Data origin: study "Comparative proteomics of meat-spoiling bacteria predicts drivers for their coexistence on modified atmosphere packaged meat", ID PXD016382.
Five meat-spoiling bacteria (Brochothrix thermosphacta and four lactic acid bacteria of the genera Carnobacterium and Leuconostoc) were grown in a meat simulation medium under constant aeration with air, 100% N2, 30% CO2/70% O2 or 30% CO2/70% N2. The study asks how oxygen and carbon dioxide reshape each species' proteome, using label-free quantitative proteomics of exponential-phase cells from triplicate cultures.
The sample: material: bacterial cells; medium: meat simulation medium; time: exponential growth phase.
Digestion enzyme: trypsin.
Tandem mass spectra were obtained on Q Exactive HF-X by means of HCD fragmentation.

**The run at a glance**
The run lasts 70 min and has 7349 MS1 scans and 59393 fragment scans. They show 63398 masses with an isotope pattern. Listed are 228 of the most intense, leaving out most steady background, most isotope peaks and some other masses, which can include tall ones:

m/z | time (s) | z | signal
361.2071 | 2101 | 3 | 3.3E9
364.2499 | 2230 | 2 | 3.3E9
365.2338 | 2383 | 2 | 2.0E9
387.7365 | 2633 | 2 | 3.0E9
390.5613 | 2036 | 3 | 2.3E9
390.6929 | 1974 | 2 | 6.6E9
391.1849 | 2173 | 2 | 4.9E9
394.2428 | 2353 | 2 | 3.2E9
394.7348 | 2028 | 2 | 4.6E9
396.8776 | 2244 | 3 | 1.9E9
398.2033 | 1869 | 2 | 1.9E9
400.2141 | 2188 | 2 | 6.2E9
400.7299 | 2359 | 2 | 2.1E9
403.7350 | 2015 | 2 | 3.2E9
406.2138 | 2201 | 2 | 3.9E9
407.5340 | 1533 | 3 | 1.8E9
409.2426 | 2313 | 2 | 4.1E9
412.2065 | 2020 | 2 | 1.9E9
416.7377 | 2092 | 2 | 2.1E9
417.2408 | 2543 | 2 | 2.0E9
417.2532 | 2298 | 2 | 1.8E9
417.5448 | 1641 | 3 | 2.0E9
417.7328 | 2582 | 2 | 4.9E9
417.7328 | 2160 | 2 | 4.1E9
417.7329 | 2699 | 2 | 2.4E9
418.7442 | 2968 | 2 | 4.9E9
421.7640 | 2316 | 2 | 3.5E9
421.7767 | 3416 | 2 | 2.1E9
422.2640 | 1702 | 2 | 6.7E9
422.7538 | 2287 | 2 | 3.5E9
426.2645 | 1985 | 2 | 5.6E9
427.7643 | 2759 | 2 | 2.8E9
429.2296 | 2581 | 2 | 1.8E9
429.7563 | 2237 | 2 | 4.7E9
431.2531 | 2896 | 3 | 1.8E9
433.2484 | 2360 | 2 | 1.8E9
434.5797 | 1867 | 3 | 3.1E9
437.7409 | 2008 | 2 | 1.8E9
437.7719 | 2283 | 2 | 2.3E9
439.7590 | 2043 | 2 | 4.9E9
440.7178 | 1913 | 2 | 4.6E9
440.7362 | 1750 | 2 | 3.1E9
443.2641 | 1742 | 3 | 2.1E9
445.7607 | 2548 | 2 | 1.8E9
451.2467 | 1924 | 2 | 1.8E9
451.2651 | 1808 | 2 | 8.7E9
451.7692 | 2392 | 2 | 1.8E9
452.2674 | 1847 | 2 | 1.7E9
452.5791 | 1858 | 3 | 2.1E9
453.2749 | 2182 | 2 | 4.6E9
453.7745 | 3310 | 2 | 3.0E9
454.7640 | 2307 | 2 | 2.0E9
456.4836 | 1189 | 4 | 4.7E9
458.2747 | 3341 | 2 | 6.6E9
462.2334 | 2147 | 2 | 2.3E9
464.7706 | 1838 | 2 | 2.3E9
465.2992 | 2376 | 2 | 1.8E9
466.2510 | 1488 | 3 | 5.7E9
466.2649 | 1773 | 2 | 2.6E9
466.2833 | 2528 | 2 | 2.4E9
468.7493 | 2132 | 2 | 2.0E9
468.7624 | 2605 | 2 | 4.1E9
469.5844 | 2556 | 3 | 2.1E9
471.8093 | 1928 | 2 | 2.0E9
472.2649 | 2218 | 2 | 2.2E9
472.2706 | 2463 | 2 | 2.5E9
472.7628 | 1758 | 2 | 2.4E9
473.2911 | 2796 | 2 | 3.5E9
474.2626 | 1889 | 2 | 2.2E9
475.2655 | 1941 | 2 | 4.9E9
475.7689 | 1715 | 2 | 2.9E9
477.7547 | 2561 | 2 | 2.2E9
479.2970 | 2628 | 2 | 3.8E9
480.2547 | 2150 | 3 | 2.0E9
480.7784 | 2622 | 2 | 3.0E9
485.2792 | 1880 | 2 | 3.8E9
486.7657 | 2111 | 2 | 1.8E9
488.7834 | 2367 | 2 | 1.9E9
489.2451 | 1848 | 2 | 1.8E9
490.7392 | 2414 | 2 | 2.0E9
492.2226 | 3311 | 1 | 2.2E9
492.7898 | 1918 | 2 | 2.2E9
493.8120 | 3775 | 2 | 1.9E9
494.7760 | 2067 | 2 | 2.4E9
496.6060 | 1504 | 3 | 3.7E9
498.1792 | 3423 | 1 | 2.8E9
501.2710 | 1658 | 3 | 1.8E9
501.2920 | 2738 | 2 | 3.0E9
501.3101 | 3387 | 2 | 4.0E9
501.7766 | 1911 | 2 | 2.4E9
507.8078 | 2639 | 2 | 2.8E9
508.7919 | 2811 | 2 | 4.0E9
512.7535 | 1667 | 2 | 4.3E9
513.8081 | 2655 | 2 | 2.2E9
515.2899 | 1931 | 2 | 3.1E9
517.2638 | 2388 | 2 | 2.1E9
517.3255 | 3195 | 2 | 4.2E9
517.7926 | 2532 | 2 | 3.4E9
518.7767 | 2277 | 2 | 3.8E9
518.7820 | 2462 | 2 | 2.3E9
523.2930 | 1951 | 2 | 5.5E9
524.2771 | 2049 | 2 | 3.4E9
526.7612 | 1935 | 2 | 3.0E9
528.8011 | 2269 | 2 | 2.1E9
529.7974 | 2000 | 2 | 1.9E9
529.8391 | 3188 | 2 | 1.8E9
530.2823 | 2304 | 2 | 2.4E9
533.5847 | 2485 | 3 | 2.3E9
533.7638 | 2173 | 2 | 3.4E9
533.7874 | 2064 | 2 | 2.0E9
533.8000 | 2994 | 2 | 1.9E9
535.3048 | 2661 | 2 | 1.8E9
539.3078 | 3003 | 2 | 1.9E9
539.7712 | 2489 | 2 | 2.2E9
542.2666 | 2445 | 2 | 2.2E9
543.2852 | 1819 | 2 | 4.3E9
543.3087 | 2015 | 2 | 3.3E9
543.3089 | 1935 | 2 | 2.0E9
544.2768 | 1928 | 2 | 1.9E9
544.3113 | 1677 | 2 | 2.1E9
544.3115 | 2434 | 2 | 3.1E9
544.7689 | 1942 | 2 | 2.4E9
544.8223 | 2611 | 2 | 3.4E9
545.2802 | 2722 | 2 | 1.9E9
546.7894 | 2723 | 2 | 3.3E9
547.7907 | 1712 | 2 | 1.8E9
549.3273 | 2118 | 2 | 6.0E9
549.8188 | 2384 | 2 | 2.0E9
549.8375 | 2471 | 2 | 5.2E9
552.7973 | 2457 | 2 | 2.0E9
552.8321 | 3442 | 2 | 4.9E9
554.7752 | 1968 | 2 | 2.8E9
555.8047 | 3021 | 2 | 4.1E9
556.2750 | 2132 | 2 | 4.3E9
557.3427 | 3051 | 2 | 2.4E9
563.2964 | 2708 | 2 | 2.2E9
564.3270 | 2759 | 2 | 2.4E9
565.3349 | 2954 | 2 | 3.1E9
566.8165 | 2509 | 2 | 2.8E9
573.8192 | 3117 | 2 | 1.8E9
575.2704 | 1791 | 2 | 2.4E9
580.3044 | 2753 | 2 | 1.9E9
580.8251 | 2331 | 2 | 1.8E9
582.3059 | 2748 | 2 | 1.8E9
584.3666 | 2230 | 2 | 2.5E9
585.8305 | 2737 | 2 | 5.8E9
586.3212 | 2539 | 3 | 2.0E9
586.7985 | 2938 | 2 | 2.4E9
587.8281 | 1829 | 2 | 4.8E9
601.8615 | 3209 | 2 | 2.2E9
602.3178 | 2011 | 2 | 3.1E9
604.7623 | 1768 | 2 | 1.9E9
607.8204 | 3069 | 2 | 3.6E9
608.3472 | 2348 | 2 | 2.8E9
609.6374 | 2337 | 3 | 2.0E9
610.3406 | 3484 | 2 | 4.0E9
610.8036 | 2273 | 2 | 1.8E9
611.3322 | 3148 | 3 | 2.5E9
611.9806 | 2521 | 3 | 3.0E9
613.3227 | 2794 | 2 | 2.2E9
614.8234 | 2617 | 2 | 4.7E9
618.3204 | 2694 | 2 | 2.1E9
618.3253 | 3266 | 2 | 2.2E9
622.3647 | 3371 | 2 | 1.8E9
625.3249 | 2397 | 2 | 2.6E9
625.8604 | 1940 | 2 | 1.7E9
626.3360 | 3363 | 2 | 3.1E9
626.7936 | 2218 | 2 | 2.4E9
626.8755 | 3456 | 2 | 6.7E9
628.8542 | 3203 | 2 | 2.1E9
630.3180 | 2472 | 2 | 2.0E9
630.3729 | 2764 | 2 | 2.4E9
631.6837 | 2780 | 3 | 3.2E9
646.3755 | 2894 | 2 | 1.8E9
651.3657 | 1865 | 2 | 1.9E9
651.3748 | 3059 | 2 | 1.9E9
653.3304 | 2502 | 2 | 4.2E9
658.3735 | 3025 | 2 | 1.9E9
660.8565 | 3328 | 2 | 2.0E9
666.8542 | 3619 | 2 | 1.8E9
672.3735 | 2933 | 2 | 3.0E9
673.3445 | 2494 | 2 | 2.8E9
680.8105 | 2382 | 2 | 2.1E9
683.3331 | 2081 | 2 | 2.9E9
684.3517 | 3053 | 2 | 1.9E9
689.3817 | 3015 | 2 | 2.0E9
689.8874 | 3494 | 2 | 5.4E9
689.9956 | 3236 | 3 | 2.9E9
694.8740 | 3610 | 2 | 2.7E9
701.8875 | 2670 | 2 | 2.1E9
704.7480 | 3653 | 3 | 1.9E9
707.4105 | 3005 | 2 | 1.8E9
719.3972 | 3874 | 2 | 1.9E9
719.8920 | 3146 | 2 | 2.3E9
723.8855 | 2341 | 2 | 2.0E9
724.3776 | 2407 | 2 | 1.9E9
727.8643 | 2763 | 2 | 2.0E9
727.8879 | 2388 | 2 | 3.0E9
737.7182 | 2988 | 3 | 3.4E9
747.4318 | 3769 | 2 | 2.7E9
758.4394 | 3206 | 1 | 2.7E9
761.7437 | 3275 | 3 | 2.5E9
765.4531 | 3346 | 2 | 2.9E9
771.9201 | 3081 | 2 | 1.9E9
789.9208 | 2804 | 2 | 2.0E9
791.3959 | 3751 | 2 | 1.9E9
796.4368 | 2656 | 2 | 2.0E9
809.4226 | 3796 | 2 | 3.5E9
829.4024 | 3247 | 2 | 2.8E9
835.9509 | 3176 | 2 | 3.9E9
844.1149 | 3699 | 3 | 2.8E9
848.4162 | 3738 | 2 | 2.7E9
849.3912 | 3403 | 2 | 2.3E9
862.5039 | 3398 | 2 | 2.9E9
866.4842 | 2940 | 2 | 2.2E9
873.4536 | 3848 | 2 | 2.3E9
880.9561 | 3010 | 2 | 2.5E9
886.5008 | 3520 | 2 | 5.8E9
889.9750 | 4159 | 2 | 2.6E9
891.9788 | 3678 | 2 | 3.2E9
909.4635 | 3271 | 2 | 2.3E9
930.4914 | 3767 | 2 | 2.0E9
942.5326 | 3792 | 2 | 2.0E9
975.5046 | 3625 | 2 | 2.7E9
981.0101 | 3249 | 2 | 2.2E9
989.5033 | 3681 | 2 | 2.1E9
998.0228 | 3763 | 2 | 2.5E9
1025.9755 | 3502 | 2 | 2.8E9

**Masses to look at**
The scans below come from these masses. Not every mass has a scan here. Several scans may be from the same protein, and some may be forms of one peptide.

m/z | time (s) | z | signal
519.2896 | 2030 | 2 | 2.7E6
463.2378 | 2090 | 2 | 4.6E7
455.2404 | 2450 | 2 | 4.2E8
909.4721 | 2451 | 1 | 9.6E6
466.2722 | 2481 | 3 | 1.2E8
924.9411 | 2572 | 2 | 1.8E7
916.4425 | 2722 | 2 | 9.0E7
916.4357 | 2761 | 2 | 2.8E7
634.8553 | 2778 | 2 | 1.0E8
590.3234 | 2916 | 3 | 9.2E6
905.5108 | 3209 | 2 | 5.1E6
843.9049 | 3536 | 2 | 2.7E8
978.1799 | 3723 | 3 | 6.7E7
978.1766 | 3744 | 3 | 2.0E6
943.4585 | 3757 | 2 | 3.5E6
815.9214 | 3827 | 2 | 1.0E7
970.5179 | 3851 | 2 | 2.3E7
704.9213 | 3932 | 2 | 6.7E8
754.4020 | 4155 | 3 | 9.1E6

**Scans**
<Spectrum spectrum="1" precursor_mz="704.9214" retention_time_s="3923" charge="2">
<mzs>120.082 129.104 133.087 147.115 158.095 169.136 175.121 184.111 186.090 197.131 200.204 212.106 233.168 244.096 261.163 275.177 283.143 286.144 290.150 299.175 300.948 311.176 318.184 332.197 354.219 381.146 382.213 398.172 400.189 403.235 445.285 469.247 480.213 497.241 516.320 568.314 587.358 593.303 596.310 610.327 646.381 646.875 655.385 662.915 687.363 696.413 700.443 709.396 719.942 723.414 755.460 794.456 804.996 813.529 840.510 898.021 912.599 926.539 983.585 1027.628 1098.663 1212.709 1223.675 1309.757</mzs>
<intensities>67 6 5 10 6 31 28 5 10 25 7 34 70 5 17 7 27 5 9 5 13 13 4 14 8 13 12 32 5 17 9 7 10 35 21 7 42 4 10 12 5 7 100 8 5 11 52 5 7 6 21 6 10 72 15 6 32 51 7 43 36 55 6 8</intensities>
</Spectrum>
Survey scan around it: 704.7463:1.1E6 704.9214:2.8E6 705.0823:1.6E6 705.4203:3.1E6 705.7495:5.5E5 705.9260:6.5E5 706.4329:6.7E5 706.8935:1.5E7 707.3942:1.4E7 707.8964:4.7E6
Fragment annotation: 175.121 is y(1) +R, 290.150 is y(2) +D, 403.235 is y(3) +L, 516.320 is y(4) +I, 587.358 is y(5) +A, 700.443 is y(6) +L, 813.529 is y(7) +L, 912.599 is y(8) +V, 1027.628 is y(9) +D, 1098.663 is y(10) +A, 1212.709 is y(11) +N, 1309.757 is y(12) +P, 655.385 is y(12)^2, 197.131 is b(2) +VP, 311.176 is b(3) +N, 382.213 is b(4) +A, 497.241 is b(5) +D, 596.310 is b(6) +V, 709.396 is b(7) +L, 158.095 is y(1)-17, 646.381 is y(12)-18^2, 646.875 is y(12)-17^2, 480.213 is b(5)-17, 169.136 is a(2), 354.219 is a(4), 469.247 is a(5), 568.314 is a(6), 696.413 is p-17^2, 184.111 is internal PN-28, 186.090 is internal NA, 212.106 is internal PN, 283.143 is internal PNA, 286.144 is internal ADV, 398.172 is internal PNAD, 400.189 is internal NADV, 610.327 is internal PNADVL
Assignment: VPNADVLLAILDR (0.99)
From: Helix-turn-helix transcriptional regulator (C122C_1533, A0A9Q3SVL9)
Another precursor seems to contribute: FLGDAVANPVRPFVAIIGGAK, 3+, precursor 704.75. Ions: 147.115 is y(1), 261.163 is b(2), 275.177 is y(3), 318.184 is b(3), 332.197 is y(4), 445.285 is y(5)

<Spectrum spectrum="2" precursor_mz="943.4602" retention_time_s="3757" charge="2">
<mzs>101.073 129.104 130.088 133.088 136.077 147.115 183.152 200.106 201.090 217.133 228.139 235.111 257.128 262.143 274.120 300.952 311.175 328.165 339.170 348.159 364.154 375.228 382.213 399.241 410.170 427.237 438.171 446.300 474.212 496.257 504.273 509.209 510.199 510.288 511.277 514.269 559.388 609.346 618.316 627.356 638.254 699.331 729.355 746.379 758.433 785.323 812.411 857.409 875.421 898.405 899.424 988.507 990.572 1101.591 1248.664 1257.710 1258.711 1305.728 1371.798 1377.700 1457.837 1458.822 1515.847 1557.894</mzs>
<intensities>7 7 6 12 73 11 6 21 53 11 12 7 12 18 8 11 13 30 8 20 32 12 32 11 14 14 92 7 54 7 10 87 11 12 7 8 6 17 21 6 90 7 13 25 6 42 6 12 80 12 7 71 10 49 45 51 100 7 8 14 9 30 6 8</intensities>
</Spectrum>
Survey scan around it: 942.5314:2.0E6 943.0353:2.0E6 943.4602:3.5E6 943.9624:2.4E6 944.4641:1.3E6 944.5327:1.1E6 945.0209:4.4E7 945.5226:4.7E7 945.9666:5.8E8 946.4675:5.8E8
Fragment annotation: 147.115 is y(1) +K, 262.143 is y(2) +D, 375.228 is y(3) +L, 504.273 is y(4) +E, 618.316 is y(5) +N, 746.379 is y(6) +Q, 875.421 is y(7) +E, 988.507 is y(8) +I, 1101.591 is y(9) +L, 1248.664 is y(10) +F, 1377.700 is y(11) +E, 438.171 is b(3) +(pyro)-QYY, 509.209 is b(4) +A, 638.254 is b(5) +E, 785.323 is b(6) +F, 898.405 is b(7) +L, 129.104 is y(1)-18, 130.088 is y(1)-17, 729.355 is y(6)-17, 857.409 is y(7)-18, 201.090 is internal AE, 235.111 is internal YA, 348.159 is internal AEF, 364.154 is internal YAE, 101.073 is imm Q, 136.077 is imm Y
Assignment: (pyro)-QYYAEFLIEQNELDK (0.99)
From: Helix-turn-helix transcriptional regulator (C122C_1533, A0A9Q3SVL9)

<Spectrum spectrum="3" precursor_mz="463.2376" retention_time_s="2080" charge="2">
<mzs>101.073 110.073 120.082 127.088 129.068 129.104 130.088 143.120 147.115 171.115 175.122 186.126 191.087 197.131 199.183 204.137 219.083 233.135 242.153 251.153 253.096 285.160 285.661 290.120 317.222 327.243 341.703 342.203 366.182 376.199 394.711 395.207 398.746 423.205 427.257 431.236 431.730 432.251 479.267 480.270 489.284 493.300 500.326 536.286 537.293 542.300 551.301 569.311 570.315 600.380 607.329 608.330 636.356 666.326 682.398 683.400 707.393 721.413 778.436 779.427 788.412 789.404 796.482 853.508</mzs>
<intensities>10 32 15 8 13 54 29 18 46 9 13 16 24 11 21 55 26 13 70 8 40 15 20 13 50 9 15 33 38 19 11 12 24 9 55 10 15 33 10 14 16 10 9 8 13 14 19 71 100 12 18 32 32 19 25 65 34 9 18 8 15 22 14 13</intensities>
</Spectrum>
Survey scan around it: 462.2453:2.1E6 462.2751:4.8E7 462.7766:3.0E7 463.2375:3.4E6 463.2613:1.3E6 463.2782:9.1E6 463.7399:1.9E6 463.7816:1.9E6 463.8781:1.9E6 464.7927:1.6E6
Fragment annotation: 175.122 is y(1) +R, 376.199 is y(3) +SN, 489.284 is y(4) +L, 636.356 is y(5) +F, 707.393 is y(6) +A, 778.436 is y(7) +A, 219.083 is b(2) +M(ox)A, 290.120 is b(3) +A, 191.087 is a(2), 431.236 is p-64^2, 120.082 is imm F
Assignment: M(ox)AAFLSNR (0.90)
From: Helix-turn-helix transcriptional regulator (C122C_1533, A0A9Q3SVL9)
Another precursor seems to contribute: AGLIHDIGK, 2+, precursor 462.28. Ions: 129.068 is b(2), 147.115 is y(1), 204.137 is y(2), 242.153 is b(3), 317.222 is y(3), 432.251 is y(4), 569.311 is y(5), 607.329 is b(6), 682.398 is y(6)

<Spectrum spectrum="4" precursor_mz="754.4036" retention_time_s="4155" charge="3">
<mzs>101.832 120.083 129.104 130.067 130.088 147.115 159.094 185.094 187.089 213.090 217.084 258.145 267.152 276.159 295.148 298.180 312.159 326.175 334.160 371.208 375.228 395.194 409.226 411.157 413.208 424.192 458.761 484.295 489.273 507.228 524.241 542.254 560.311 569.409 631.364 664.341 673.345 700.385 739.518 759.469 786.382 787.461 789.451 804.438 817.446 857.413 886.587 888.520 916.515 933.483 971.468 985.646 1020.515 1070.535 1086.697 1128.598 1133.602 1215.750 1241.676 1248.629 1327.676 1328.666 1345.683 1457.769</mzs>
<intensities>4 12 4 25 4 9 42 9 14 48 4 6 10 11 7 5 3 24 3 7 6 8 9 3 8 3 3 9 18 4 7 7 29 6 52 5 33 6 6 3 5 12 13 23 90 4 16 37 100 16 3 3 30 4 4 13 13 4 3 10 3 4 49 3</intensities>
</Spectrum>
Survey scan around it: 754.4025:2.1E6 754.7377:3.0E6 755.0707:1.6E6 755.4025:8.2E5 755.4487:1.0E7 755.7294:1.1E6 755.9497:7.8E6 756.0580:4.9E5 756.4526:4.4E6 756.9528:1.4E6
Fragment annotation: 147.115 is y(1) +K, 276.159 is y(2) +E, 375.228 is y(3) +V, 489.273 is y(4) +N, 560.311 is y(5) +A, 804.438 is y(7) +ML, 933.483 is y(8) +E, 1020.515 is y(9) +S, 1133.602 is y(10) +L, 1248.629 is y(11) +D, 1345.683 is y(12) +P, 673.345 is y(12)^2, 371.208 is b(3) +RVD, 484.295 is b(4) +L, 631.364 is b(5) +F, 817.446 is b(6) +W, 409.226 is b(6)^2, 916.515 is b(7) +V, 458.761 is b(7)^2, 1128.598 is b(9) +PD, 1241.676 is b(10) +L, 1457.769 is b(12) +SE, 129.104 is y(1)-18, 130.088 is y(1)-17, 258.145 is y(2)-18, 1327.676 is y(12)-18, 1328.666 is y(12)-17, 664.341 is y(12)-18^2, 789.451 is a(6), 888.520 is a(7), 185.094 is internal PD-28, 213.090 is internal PD, 217.084 is internal SE, 312.159 is internal VPD, 326.175 is internal PDL, 334.160 is internal FW, 413.208 is internal PDLS, 542.254 is internal PDLSE, 120.083 is imm F, 159.094 is imm W
Assignment: RVDLFWVPDLSEMLANVEK (0.99)
From: Helix-turn-helix transcriptional regulator (C122C_1533, A0A9Q3SVL9)

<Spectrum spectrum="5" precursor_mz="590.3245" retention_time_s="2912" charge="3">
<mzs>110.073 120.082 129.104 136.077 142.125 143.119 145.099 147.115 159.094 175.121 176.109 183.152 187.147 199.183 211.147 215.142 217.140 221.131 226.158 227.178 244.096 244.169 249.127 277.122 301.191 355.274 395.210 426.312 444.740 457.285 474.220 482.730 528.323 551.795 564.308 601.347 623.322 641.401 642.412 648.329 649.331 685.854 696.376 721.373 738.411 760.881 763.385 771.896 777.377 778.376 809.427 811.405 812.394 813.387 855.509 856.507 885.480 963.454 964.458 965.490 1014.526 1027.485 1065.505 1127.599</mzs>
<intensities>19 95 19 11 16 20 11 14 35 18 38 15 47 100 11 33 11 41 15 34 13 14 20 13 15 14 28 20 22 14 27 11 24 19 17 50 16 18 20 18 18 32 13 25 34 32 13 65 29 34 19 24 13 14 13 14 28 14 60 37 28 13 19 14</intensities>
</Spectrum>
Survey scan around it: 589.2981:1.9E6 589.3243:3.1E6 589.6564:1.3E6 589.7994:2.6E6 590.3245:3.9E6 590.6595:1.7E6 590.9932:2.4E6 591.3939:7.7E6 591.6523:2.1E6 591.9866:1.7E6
Fragment annotation: 175.121 is y(1) +R, 601.347 is y(6), 738.411 is y(7) +H, 885.480 is y(8) +F, 1014.526 is y(9) +E, 1127.599 is y(10) +L, 564.308 is y(10)^2, 685.854 is y(12)^2 +NE, 721.373 is y(13)^2 +A, 771.896 is y(14)^2 +T, 227.178 is b(2) +LL, 763.385 is y(14)-17^2, 696.376 is b(13)-18^2, 199.183 is a(2), 110.073 is imm H, 120.082 is imm F
Assignment: LLTANELEFHGALQGR (0.99)
From: Helix-turn-helix transcriptional regulator (C122C_1533, A0A9Q3SVL9)

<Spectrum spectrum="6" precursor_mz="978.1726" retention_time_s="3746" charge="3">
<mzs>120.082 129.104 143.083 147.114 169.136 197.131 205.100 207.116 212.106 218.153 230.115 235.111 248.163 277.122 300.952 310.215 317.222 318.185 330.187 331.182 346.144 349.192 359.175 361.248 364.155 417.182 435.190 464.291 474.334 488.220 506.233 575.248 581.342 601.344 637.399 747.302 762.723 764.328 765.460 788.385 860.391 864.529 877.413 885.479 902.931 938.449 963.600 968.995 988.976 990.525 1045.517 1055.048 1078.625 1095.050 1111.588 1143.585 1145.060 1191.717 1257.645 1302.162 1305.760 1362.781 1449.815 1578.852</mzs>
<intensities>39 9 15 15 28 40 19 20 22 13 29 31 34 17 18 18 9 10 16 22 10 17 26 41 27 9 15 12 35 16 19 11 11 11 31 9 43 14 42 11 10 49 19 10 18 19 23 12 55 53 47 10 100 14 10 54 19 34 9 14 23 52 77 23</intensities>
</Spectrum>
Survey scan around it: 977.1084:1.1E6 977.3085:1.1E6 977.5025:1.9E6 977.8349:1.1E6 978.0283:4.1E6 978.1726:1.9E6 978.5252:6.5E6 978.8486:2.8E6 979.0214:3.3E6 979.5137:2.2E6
Fragment annotation: 601.344 is y(6), 885.479 is y(8) +FH, 990.525 is y(18)^2, 1055.048 is y(19)^2 +E, 1111.588 is y(20)^2 +L, 1257.645 is y(22)^2 +YE, 235.111 is b(2) +FS, 330.187 is b(3)-18, 207.116 is a(2), 120.082 is imm F
Assignment: FSLAYELEPNLLTANELEFHGALQGR (0.90)
From: Helix-turn-helix transcriptional regulator (C122C_1533, A0A9Q3SVL9)

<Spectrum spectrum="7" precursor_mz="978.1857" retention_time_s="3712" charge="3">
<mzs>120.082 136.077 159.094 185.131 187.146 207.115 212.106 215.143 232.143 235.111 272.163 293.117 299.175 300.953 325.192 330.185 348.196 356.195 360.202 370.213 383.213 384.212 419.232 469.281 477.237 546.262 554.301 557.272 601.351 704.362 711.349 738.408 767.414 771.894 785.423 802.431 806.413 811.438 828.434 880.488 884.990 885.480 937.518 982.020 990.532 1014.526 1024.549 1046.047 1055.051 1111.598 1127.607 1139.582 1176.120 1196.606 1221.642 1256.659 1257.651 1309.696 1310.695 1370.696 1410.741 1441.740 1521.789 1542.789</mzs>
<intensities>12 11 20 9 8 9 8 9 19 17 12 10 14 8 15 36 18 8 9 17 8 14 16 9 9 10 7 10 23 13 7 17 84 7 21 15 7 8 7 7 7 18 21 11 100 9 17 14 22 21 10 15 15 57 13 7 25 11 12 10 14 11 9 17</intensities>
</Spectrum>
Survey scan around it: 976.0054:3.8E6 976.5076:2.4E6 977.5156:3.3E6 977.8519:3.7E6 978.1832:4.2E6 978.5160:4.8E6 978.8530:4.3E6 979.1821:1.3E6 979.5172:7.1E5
Same precursor as scan 6. Shared peaks include scan 6's b(2), y(6), y(8), y(18)^2, y(19)^2, y(20)^2 and y(22)^2.
Fragment annotation: 232.143 is y(2) +GR, 360.202 is y(3) +Q, 601.351 is y(6) +GAL, 738.408 is y(7) +H, 885.480 is y(8) +F, 1014.526 is y(9) +E, 1127.607 is y(10) +L, 1256.659 is y(11) +E, 1370.696 is y(12) +N, 1441.740 is y(13) +A, 1542.789 is y(14) +T, 771.894 is y(14)^2, 828.434 is y(15)^2 +L, 884.990 is y(16)^2 +L, 990.532 is y(18)^2 +PN, 1055.051 is y(19)^2 +E, 1111.598 is y(20)^2 +L, 1176.120 is y(21)^2 +E, 1257.651 is y(22)^2 +Y, 235.111 is b(2) +FS, 348.196 is b(3) +L, 419.232 is b(4) +A, 711.349 is b(6) +YE, 982.020 is y(18)-17^2, 1046.047 is y(19)-18^2, 330.185 is b(3)-18, 806.413 is b(7)-18, 207.115 is a(2), 185.131 is internal LA, 187.146 is internal LT-28, 212.106 is internal PN, 215.143 is internal LT, 272.163 is internal SLA, 293.117 is internal YE, 299.175 is internal LQG, 325.192 is internal PNL, 370.213 is internal GALQ, 477.237 is internal LAYE, 120.082 is imm F, 136.077 is imm Y
Assignment: FSLAYELEPNLLTANELEFHGALQGR (0.90)
From: Helix-turn-helix transcriptional regulator (C122C_1533, A0A9Q3SVL9)

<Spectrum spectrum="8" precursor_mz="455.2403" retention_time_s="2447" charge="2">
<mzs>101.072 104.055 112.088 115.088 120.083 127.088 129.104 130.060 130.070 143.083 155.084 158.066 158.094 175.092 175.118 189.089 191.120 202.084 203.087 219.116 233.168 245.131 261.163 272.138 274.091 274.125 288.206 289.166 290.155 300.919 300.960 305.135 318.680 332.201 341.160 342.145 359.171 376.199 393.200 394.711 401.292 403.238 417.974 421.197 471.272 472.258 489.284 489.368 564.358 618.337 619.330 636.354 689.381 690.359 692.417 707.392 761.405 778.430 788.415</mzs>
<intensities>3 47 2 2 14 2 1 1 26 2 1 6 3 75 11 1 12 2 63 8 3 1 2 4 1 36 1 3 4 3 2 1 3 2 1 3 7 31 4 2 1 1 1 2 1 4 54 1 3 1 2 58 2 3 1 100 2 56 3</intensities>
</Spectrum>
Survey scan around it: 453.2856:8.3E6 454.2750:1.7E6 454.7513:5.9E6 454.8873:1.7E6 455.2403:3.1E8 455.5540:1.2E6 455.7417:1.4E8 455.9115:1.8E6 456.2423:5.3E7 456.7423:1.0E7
Compared with scan 3, this peptide measures about 15.99 Da lighter. The peaks in common include scan 3's y(1), y(3), y(4), y(5), y(6) and y(7). Moved by the same mass: that scan's b(2) to 203.087, b(3) to 274.125.
Fragment annotation: 175.118 is y(1) +R, 289.166 is y(2) +N, 376.199 is y(3) +S, 489.284 is y(4) +L, 636.354 is y(5) +F, 318.680 is y(5)^2, 707.392 is y(6) +A, 778.430 is y(7) +A, 203.087 is b(2) +MA, 274.125 is b(3) +A, 421.197 is b(4) +F, 158.094 is y(1)-17, 272.138 is y(2)-17, 359.171 is y(3)-17, 471.272 is y(4)-18, 472.258 is y(4)-17, 618.337 is y(5)-18, 619.330 is y(5)-17, 689.381 is y(6)-18, 690.359 is y(6)-17, 761.405 is y(7)-17, 175.092 is a(2), 393.200 is a(4), 115.088 is internal AA-28, 143.083 is internal AA, 191.120 is internal AF-28, 202.084 is internal SN, 219.116 is internal AF, 233.168 is internal FL-28, 261.163 is internal FL, 290.155 is internal AAF, 332.201 is internal AFL, 403.238 is internal AAFL, 104.055 is imm M, 112.088 is imm R-17, 120.083 is imm F
Assignment: MAAFLSNR (0.99)
From: Helix-turn-helix transcriptional regulator (C122C_1533, A0A9Q3SVL9)

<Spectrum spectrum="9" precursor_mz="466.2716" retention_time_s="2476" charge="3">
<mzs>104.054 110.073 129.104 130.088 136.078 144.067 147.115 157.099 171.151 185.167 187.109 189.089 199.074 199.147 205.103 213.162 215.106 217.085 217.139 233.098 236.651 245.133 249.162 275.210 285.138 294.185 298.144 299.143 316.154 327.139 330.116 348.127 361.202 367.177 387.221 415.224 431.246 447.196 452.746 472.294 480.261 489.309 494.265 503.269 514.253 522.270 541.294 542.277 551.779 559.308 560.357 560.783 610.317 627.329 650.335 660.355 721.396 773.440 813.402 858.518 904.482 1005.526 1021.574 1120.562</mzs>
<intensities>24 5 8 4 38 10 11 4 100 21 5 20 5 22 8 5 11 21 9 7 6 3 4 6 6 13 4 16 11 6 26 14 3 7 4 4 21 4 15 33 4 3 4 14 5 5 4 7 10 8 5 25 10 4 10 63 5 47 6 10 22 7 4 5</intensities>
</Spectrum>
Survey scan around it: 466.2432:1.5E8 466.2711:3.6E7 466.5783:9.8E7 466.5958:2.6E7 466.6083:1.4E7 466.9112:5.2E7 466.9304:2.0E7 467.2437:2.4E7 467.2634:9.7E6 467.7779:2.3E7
Fragment annotation: 147.115 is y(1) +K, 275.210 is y(2) +K, 489.309 is y(4) +VD, 560.357 is y(5) +A, 858.518 is y(8) +ANL, 1021.574 is y(9) +Y, 213.162 is b(2) +VI, 610.317 is b(5) +YYA, 129.104 is y(1)-18, 130.088 is y(1)-17, 187.109 is y(3)-17^2, 185.167 is a(2), 136.078 is imm Y
Assignment: VIYYANLAVDKK (0.90)
From: Helix-turn-helix transcriptional regulator (C122C_1533, A0A9Q3SVL9)

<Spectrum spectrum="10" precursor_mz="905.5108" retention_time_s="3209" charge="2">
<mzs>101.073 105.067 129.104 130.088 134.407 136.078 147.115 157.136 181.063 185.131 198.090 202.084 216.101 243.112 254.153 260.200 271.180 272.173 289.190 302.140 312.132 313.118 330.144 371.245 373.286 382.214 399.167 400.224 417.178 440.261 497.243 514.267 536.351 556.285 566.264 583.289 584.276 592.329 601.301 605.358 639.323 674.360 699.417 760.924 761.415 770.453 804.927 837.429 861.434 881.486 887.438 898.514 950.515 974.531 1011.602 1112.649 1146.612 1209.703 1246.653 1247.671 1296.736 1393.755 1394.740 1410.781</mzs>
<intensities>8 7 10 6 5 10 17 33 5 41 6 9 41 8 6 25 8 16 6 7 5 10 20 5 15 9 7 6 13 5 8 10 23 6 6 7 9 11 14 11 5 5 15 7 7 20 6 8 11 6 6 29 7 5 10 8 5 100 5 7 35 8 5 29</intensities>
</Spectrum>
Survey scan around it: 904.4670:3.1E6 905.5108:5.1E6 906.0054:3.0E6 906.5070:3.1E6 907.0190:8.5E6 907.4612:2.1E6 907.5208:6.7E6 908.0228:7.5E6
Fragment annotation: 147.115 is y(1) +K, 260.200 is y(2) +L, 373.286 is y(3) +I, 536.351 is y(4) +Y, 699.417 is y(5) +Y, 770.453 is y(6) +A, 898.514 is y(7) +Q, 1011.602 is y(8) +I, 1112.649 is y(9) +T, 1209.703 is y(10) +P, 605.358 is y(10)^2, 1296.736 is y(11) +S, 1410.781 is y(12) +N, 185.131 is b(2) +AL, 400.224 is b(4) +SQ, 514.267 is b(5) +N, 601.301 is b(6) +S, 129.104 is y(1)-18, 130.088 is y(1)-17, 881.486 is y(7)-17, 1393.755 is y(12)-17, 760.924 is y(13)-18^2, 761.415 is y(13)-17^2, 804.927 is y(14)-17^2, 254.153 is b(3)-18, 382.214 is b(4)-18, 497.243 is b(5)-17, 583.289 is b(6)-18, 584.276 is b(6)-17, 157.136 is a(2), 198.090 is internal SQ-18, 202.084 is internal NS, 216.101 is internal SQ, 243.112 is internal QN, 312.132 is internal SQN-18, 330.144 is internal SQN, 417.178 is internal SQNS, 674.360 is internal PTIQAY, 101.073 is imm Q, 136.078 is imm Y
Assignment: ALSQNSPTIQAYYILK (0.90)
From: Helix-turn-helix transcriptional regulator (C122C_1533, A0A9Q3SVL9)

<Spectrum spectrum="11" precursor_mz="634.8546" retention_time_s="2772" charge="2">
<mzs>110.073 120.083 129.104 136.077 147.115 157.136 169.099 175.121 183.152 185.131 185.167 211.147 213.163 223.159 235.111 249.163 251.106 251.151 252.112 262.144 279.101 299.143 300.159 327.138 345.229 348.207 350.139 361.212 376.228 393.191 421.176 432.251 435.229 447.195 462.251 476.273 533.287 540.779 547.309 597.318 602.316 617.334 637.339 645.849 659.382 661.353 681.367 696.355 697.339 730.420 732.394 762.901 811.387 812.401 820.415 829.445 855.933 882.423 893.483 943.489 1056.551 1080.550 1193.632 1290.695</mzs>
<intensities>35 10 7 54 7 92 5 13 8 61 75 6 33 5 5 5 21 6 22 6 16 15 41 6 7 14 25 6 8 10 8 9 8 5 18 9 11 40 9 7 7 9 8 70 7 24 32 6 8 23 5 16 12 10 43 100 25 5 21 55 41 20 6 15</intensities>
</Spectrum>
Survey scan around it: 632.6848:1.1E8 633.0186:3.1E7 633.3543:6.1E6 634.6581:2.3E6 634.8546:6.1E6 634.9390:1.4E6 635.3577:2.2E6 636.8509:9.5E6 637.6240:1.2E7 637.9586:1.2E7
Against scan 9, this peptide measures about 128.10 Da lighter. Shared peaks include that scan's b(2) and y(1). Moved by the same mass: that scan's y(4) to 361.212 (y(3) here), y(5) to 432.251 (y(4) here), y(8) to 730.420 (y(7) here), y(9) to 893.483 (y(8) here).
Fragment annotation: 147.115 is y(1) +K, 262.144 is y(2) +D, 361.212 is y(3) +V, 432.251 is y(4) +A, 659.382 is y(6) +NL, 730.420 is y(7) +A, 893.483 is y(8) +Y, 1056.551 is y(9) +Y, 213.163 is b(2) +VI, 376.228 is b(3) +Y, 129.104 is y(1)-18, 185.167 is a(2), 136.077 is imm Y
Assignment: VIYYANLAVDK (0.99)
From: Helix-turn-helix transcriptional regulator (C122C_1533, A0A9Q3SVL9)

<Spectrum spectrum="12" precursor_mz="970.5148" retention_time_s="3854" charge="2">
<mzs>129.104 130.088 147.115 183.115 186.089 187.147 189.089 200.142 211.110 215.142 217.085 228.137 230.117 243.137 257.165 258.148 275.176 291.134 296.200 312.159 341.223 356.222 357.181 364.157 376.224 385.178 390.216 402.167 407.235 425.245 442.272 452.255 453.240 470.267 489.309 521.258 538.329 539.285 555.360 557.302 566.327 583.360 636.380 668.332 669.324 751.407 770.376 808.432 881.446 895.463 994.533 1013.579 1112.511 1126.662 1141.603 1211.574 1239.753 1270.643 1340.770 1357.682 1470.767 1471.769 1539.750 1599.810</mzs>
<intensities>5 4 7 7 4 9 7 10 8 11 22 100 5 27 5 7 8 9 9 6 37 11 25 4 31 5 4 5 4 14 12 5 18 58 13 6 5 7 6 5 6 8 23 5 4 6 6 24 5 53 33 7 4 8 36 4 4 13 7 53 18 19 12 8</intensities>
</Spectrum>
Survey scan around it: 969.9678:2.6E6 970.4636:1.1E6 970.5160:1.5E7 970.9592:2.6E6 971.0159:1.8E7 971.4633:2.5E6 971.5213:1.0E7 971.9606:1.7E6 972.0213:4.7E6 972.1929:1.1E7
Fragment annotation: 147.115 is y(1) +K, 275.176 is y(2) +Q, 376.224 is y(3) +T, 489.309 is y(4) +L, 636.380 is y(5) +F, 751.407 is y(6) +D, 808.432 is y(7) +G, 895.463 is y(8) +S, 994.533 is y(9) +V, 1141.603 is y(10) +F, 1270.643 is y(11) +E, 1357.682 is y(12) +S, 1470.767 is y(13) +I, 1599.810 is y(14) +E, 228.137 is b(2) +LN, 341.223 is b(3) +L, 470.267 is b(4) +E, 129.104 is y(1)-18, 130.088 is y(1)-17, 257.165 is y(2)-18, 258.148 is y(2)-17, 211.110 is b(2)-17, 452.255 is b(4)-18, 453.240 is b(4)-17, 566.327 is b(5)-17, 200.142 is a(2), 442.272 is a(4), 187.147 is internal LT-28, 189.089 is internal SE-28, 215.142 is internal LT, 217.085 is internal SE, 230.117 is internal TQ, 243.137 is internal LE, 356.222 is internal LEI, 357.181 is internal NLE, 364.157 is internal SEF, 1471.769 is y(13)+i
Assignment: LNLEISEFVSGDFLTQK (0.99)
From: Helix-turn-helix transcriptional regulator (C122C_1533, A0A9Q3SVL9)

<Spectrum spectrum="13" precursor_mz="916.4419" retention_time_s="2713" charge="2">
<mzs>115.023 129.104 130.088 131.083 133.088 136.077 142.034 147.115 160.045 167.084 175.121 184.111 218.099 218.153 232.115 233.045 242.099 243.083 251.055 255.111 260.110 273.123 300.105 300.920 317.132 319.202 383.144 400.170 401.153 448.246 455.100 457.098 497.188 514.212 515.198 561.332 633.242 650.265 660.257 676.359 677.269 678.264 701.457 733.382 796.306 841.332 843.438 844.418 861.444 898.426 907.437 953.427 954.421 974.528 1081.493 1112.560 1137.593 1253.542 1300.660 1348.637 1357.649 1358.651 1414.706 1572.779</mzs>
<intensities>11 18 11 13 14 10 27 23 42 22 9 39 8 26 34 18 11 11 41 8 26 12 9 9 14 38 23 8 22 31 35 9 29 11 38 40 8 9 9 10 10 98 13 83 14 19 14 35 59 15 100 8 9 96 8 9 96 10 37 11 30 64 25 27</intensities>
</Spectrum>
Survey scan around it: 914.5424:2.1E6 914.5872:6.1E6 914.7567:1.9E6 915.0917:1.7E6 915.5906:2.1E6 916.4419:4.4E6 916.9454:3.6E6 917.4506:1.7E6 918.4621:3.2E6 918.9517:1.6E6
Fragment annotation: 147.115 is y(1) +K, 218.153 is y(2) +A, 319.202 is y(3) +T, 448.246 is y(4) +E, 561.332 is y(5) +I, 676.359 is y(6) +D, 733.382 is y(7) +G, 861.444 is y(8) +Q, 974.528 is y(9) +L, 1137.593 is y(10) +Y, 1300.660 is y(11) +Y, 1414.706 is y(12) +N, 1572.779 is y(14) +GT, 260.110 is b(2) +QM, 317.132 is b(3) +G, 129.104 is y(1)-18, 130.088 is y(1)-17, 843.438 is y(8)-18, 844.418 is y(8)-17, 242.099 is b(2)-18, 243.083 is b(2)-17, 300.105 is b(3)-17, 400.170 is b(4)-18, 401.153 is b(4)-17, 514.212 is b(5)-18, 515.198 is b(5)-17, 678.264 is b(6)-17, 841.332 is b(7)-17, 953.427 is b(8)-18, 954.421 is b(8)-17, 1081.493 is b(9)-18, 1253.542 is b(11)-18, 232.115 is a(2), 907.437 is p-18^2, 255.111 is internal GTN-18, 273.123 is internal GTN, 136.077 is imm Y
Assignment: QMGTNYYLQGDIETAK (0.99)
From: Helix-turn-helix transcriptional regulator (C122C_1533, A0A9Q3SVL9)

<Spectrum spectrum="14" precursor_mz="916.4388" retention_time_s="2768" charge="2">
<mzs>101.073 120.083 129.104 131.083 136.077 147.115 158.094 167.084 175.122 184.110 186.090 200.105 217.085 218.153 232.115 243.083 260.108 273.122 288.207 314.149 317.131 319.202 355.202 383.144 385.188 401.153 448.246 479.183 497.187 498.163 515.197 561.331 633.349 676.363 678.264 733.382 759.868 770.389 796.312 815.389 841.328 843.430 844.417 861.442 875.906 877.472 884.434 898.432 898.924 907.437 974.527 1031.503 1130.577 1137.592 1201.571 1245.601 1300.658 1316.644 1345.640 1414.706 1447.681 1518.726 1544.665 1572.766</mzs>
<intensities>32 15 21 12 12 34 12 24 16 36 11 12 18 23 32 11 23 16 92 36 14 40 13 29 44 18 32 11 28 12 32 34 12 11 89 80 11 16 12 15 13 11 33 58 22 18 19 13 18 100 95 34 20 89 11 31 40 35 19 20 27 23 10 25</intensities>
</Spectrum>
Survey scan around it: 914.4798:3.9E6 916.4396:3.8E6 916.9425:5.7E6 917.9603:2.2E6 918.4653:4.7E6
The same precursor as scan 13. The peaks in common include scan 13's y(6), y(7), y(8), y(9), y(10), y(11), y(12) and y(14).
Fragment annotation: 147.115 is y(1) +K, 218.153 is y(2) +A, 319.202 is y(3) +T, 448.246 is y(4) +E, 561.331 is y(5) +I, 676.363 is y(6) +D, 733.382 is y(7) +G, 861.442 is y(8) +Q, 974.527 is y(9) +L, 1137.592 is y(10) +Y, 1300.658 is y(11) +Y, 1414.706 is y(12) +N, 1572.766 is y(14) +GT, 260.108 is b(2) +QM, 317.131 is b(3) +G, 129.104 is y(1)-18, 843.430 is y(8)-18, 844.417 is y(8)-17, 243.083 is b(2)-17, 401.153 is b(4)-17, 515.197 is b(5)-17, 678.264 is b(6)-17, 841.328 is b(7)-17, 101.073 is a(1), 232.115 is a(2), 907.437 is p-18^2, 158.094 is internal QG-28, 186.090 is internal QG, 273.122 is internal GTN, 136.077 is imm Y
Assignment: QMGTNYYLQGDIETAK (0.99)
From: Helix-turn-helix transcriptional regulator (C122C_1533, A0A9Q3SVL9)

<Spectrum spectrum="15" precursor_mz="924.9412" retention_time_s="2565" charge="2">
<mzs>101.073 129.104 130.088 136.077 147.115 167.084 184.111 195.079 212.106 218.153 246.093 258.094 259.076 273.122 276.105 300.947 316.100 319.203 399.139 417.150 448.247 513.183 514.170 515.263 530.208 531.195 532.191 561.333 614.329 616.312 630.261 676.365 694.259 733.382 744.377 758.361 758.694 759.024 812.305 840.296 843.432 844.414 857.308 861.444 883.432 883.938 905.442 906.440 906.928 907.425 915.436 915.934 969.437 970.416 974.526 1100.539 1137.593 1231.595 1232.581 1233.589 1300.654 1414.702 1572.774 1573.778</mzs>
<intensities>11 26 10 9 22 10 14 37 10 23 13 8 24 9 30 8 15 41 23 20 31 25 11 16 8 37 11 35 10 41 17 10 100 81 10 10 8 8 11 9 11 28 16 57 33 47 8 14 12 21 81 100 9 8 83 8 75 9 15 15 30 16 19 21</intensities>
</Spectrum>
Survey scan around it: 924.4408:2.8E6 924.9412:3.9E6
Fragment annotation: 147.115 is y(1) +K, 218.153 is y(2) +A, 319.203 is y(3) +T, 448.247 is y(4) +E, 561.333 is y(5) +I, 676.365 is y(6) +D, 733.382 is y(7) +G, 861.444 is y(8) +Q, 974.526 is y(9) +L, 1137.593 is y(10) +Y, 1300.654 is y(11) +Y, 1414.702 is y(12) +N, 1572.774 is y(14) +GT, 276.105 is b(2) +QM(ox), 129.104 is y(1)-18, 130.088 is y(1)-17, 843.432 is y(8)-18, 844.414 is y(8)-17, 212.106 is b(2)-64, 258.094 is b(2)-18, 259.076 is b(2)-17, 316.100 is b(3)-17, 417.150 is b(4)-17, 530.208 is b(5)-18, 531.195 is b(5)-17, 694.259 is b(6)-17, 970.416 is b(8)-17, 101.073 is a(1), 915.436 is p-18^2, 915.934 is p-17^2, 273.122 is internal GTN, 136.077 is imm Y, 1573.778 is y(14)+i
Assignment: QM(ox)GTNYYLQGDIETAK selected as M+1 (0.99)
From: Helix-turn-helix transcriptional regulator (C122C_1533, A0A9Q3SVL9)

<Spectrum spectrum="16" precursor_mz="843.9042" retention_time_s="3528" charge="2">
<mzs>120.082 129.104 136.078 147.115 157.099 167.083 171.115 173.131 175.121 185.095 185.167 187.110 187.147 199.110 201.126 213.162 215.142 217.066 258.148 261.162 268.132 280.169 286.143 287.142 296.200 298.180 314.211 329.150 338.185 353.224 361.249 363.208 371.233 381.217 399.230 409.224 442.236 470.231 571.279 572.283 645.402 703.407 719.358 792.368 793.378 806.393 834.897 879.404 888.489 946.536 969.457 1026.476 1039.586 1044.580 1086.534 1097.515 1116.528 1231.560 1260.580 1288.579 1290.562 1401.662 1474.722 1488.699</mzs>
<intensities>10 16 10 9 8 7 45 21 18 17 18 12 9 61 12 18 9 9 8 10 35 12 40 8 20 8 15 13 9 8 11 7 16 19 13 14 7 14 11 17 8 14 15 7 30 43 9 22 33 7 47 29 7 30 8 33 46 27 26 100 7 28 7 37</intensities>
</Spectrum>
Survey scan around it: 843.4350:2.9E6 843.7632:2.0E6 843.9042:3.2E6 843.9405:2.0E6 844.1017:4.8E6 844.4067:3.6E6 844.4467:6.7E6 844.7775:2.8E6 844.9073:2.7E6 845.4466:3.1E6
Fragment annotation: 175.121 is y(1) +R, 338.185 is y(2) +Y, 409.224 is y(3) +A, 719.358 is y(5) +FY, 806.393 is y(6) +S, 969.457 is y(7) +Y, 1116.528 is y(8) +F, 1231.560 is y(9) +D, 1288.579 is y(10) +G, 1401.662 is y(11) +L, 1488.699 is y(12) +S, 793.378 is y(13)^2 +P, 199.110 is b(2) +TP, 286.143 is b(3) +S, 399.230 is b(4) +L, 571.279 is b(6) +GD, 268.132 is b(3)-18, 381.217 is b(4)-18, 1097.515 is b(10)-18, 1260.580 is b(11)-18, 171.115 is a(2), 258.148 is a(3), 371.233 is a(4), 834.897 is p-18^2, 157.099 is internal PS-28, 167.083 is internal PS-18, 173.131 is internal SL-28, 185.095 is internal PS, 201.126 is internal SL, 280.169 is internal PSL-18, 298.180 is internal PSL, 470.231 is internal PSLGD, 120.082 is imm F, 136.078 is imm Y
Assignment: TPSLGDFYSFYAYR (0.99)
From: Helix-turn-helix transcriptional regulator (C122C_1533, A0A9Q3SVL9)

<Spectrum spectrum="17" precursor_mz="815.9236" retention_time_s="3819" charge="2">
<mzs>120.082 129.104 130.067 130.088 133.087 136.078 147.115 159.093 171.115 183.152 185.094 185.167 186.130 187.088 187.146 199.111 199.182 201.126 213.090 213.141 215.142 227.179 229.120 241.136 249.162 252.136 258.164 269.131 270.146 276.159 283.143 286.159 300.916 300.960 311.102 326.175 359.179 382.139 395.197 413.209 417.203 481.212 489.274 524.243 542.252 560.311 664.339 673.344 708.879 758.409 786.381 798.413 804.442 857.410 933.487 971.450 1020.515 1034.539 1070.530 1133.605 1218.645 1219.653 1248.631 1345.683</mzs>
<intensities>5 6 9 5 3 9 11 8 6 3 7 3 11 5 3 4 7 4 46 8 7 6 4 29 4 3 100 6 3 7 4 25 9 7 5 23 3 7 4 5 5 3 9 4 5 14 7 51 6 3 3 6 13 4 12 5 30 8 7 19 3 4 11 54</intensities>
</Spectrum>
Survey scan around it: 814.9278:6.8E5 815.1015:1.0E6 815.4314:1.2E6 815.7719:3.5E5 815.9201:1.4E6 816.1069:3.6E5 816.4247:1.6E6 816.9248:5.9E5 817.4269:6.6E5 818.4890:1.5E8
Relative to scan 4, this peptide measures about 630.36 Da lighter. Recurring here: scan 4's y(5), y(7), y(8), y(9), y(10), y(11), y(12) and y(12)^2. Moved by the same mass: that scan's b(7) to 286.159 (b(2) here).
Fragment annotation: 147.115 is y(1) +K, 276.159 is y(2) +E, 489.274 is y(4) +NV, 560.311 is y(5) +A, 804.442 is y(7) +ML, 933.487 is y(8) +E, 1020.515 is y(9) +S, 1133.605 is y(10) +L, 1248.631 is y(11) +D, 1345.683 is y(12) +P, 673.344 is y(12)^2, 286.159 is b(2) +WV, 129.104 is y(1)-18, 130.088 is y(1)-17, 664.339 is y(12)-18^2, 258.164 is a(2), 185.094 is internal PD-28, 201.126 is internal LS, 213.090 is internal PD, 229.120 is internal DL, 326.175 is internal PDL, 413.209 is internal PDLS, 542.252 is internal PDLSE, 159.093 is imm W
Assignment: WVPDLSEMLANVEK (0.99)
From: Helix-turn-helix transcriptional regulator (C122C_1533, A0A9Q3SVL9)

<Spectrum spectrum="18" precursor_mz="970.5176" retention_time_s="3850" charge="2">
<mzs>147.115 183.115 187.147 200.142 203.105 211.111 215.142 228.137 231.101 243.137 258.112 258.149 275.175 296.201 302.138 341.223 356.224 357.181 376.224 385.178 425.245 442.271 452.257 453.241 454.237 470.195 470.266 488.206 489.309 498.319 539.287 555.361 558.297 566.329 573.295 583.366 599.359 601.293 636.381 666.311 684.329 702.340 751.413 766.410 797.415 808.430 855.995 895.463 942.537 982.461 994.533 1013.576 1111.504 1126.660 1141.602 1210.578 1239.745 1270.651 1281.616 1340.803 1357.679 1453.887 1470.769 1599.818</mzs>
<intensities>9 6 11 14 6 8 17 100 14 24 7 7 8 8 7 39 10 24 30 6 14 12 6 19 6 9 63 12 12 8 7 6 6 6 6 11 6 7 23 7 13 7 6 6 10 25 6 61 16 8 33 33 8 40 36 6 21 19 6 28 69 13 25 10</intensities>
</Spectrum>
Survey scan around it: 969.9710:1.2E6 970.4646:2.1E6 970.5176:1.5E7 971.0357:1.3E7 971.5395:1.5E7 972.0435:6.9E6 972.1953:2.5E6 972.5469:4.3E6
Same precursor as scan 12 and at about the same time. The peaks in common include scan 12's y(7), y(8), y(9), y(10), y(11), y(12), y(13) and y(14).
Fragment annotation: 147.115 is y(1) +K, 275.175 is y(2) +Q, 376.224 is y(3) +T, 489.309 is y(4) +L, 636.381 is y(5) +F, 751.413 is y(6) +D, 808.430 is y(7) +G, 895.463 is y(8) +S, 994.533 is y(9) +V, 1141.602 is y(10) +F, 1270.651 is y(11) +E, 1357.679 is y(12) +S, 1470.769 is y(13) +I, 1599.818 is y(14) +E, 228.137 is b(2) +LN, 341.223 is b(3) +L, 470.266 is b(4) +E, 258.149 is y(2)-17, 211.111 is b(2)-17, 452.257 is b(4)-18, 453.241 is b(4)-17, 566.329 is b(5)-17, 200.142 is a(2), 442.271 is a(4), 187.147 is internal LT-28, 215.142 is internal LT, 243.137 is internal LE, 356.224 is internal LEI, 357.181 is internal NLE
Assignment: LNLEISEFVSGDFLTQK (0.99)
From: Helix-turn-helix transcriptional regulator (C122C_1533, A0A9Q3SVL9)
Another precursor seems to contribute: TEAGELTILATELTHLTK, 2+, precursor 971.04. Ions: 231.101 is b(2), 302.138 is b(3), 488.206 is b(5), 599.359 is y(5), 601.293 is b(6), 702.340 is b(7), 942.537 is y(8), 1013.576 is y(9), 1126.660 is y(10), 1239.745 is y(11), 1340.803 is y(12), 1453.887 is y(13)

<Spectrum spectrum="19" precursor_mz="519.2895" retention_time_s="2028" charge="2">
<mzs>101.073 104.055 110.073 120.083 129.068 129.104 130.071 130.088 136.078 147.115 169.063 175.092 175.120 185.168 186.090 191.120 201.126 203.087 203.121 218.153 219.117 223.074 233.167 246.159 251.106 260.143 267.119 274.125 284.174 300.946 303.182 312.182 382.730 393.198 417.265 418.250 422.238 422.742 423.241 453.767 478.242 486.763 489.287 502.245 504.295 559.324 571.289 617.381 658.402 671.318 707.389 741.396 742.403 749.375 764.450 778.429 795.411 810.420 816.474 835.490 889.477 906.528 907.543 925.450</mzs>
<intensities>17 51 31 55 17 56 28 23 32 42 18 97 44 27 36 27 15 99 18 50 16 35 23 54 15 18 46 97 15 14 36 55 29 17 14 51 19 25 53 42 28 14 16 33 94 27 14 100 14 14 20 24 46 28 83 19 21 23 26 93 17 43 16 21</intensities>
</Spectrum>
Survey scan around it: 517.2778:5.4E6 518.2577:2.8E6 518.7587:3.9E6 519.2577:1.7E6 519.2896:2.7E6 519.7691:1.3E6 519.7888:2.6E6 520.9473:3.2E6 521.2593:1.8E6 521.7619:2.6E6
Relative to scan 8, this peptide measures about 128.10 Da heavier. Recurring here: scan 8's b(2) and b(3). Shifted by that mass, divided by the ion's charge: scan 8's y(2) to 417.265 (y(3) here), y(3) to 504.295 (y(4) here), y(4) to 617.381 (y(5) here), y(5) to 764.450 (y(6) here), y(5)^2 to 382.730 (y(6)^2 here).
Fragment annotation: 147.115 is y(1) +K, 417.265 is y(3) +NR, 504.295 is y(4) +S, 617.381 is y(5) +L, 764.450 is y(6) +F, 382.730 is y(6)^2, 835.490 is y(7) +A, 418.250 is y(7)^2, 906.528 is y(8) +A, 453.767 is y(8)^2, 203.087 is b(2) +MA, 274.125 is b(3) +A, 129.104 is y(1)-18, 130.088 is y(1)-17, 175.092 is a(2), 191.120 is internal AF-28, 201.126 is internal LS, 219.117 is internal AF, 104.055 is imm M, 120.083 is imm F
Assignment: MAAFLSNRK (0.99)
From: Helix-turn-helix transcriptional regulator (C122C_1533, A0A9Q3SVL9)

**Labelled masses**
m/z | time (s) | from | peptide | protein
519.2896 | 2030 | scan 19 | MAAFLSNRK | Helix-turn-helix transcriptional regulator (A0A9Q3SVL9)
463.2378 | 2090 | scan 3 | M(ox)AAFLSNR | Helix-turn-helix transcriptional regulator (A0A9Q3SVL9)
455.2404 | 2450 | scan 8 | MAAFLSNR | Helix-turn-helix transcriptional regulator (A0A9Q3SVL9)
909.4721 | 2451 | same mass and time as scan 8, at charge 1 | MAAFLSNR | Helix-turn-helix transcriptional regulator (A0A9Q3SVL9)
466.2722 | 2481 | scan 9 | VIYYANLAVDKK | Helix-turn-helix transcriptional regulator (A0A9Q3SVL9)
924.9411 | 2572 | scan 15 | QM(ox)GTNYYLQGDIETAK selected as M+1 | Helix-turn-helix transcriptional regulator (A0A9Q3SVL9)
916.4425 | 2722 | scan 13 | QMGTNYYLQGDIETAK | Helix-turn-helix transcriptional regulator (A0A9Q3SVL9)
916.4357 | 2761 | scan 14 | QMGTNYYLQGDIETAK | Helix-turn-helix transcriptional regulator (A0A9Q3SVL9)
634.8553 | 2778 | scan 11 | VIYYANLAVDK | Helix-turn-helix transcriptional regulator (A0A9Q3SVL9)
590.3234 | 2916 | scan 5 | LLTANELEFHGALQGR | Helix-turn-helix transcriptional regulator (A0A9Q3SVL9)
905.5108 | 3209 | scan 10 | ALSQNSPTIQAYYILK | Helix-turn-helix transcriptional regulator (A0A9Q3SVL9)
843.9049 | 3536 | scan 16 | TPSLGDFYSFYAYR | Helix-turn-helix transcriptional regulator (A0A9Q3SVL9)
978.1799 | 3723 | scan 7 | FSLAYELEPNLLTANELEFHGALQGR | Helix-turn-helix transcriptional regulator (A0A9Q3SVL9)
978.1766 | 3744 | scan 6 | FSLAYELEPNLLTANELEFHGALQGR | Helix-turn-helix transcriptional regulator (A0A9Q3SVL9)
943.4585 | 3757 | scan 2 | (pyro)-QYYAEFLIEQNELDK | Helix-turn-helix transcriptional regulator (A0A9Q3SVL9)
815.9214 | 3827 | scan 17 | WVPDLSEMLANVEK | Helix-turn-helix transcriptional regulator (A0A9Q3SVL9)
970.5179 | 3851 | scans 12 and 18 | LNLEISEFVSGDFLTQK | Helix-turn-helix transcriptional regulator (A0A9Q3SVL9)
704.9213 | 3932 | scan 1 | VPNADVLLAILDR | Helix-turn-helix transcriptional regulator (A0A9Q3SVL9)
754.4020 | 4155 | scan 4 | RVDLFWVPDLSEMLANVEK | Helix-turn-helix transcriptional regulator (A0A9Q3SVL9)

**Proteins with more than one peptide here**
- Scans 1, 2, 3, 4, 5, 6, 7, 8, 9, 10, 11, 12, 13, 14, 15, 16, 17, 18 and 19: 14 peptides of Helix-turn-helix transcriptional regulator (C122C_1533, A0A9Q3SVL9). These scans cover residues 48-77, 103-118, 132-173, 176-216, 231-249 and 266-274 of its 288 residues.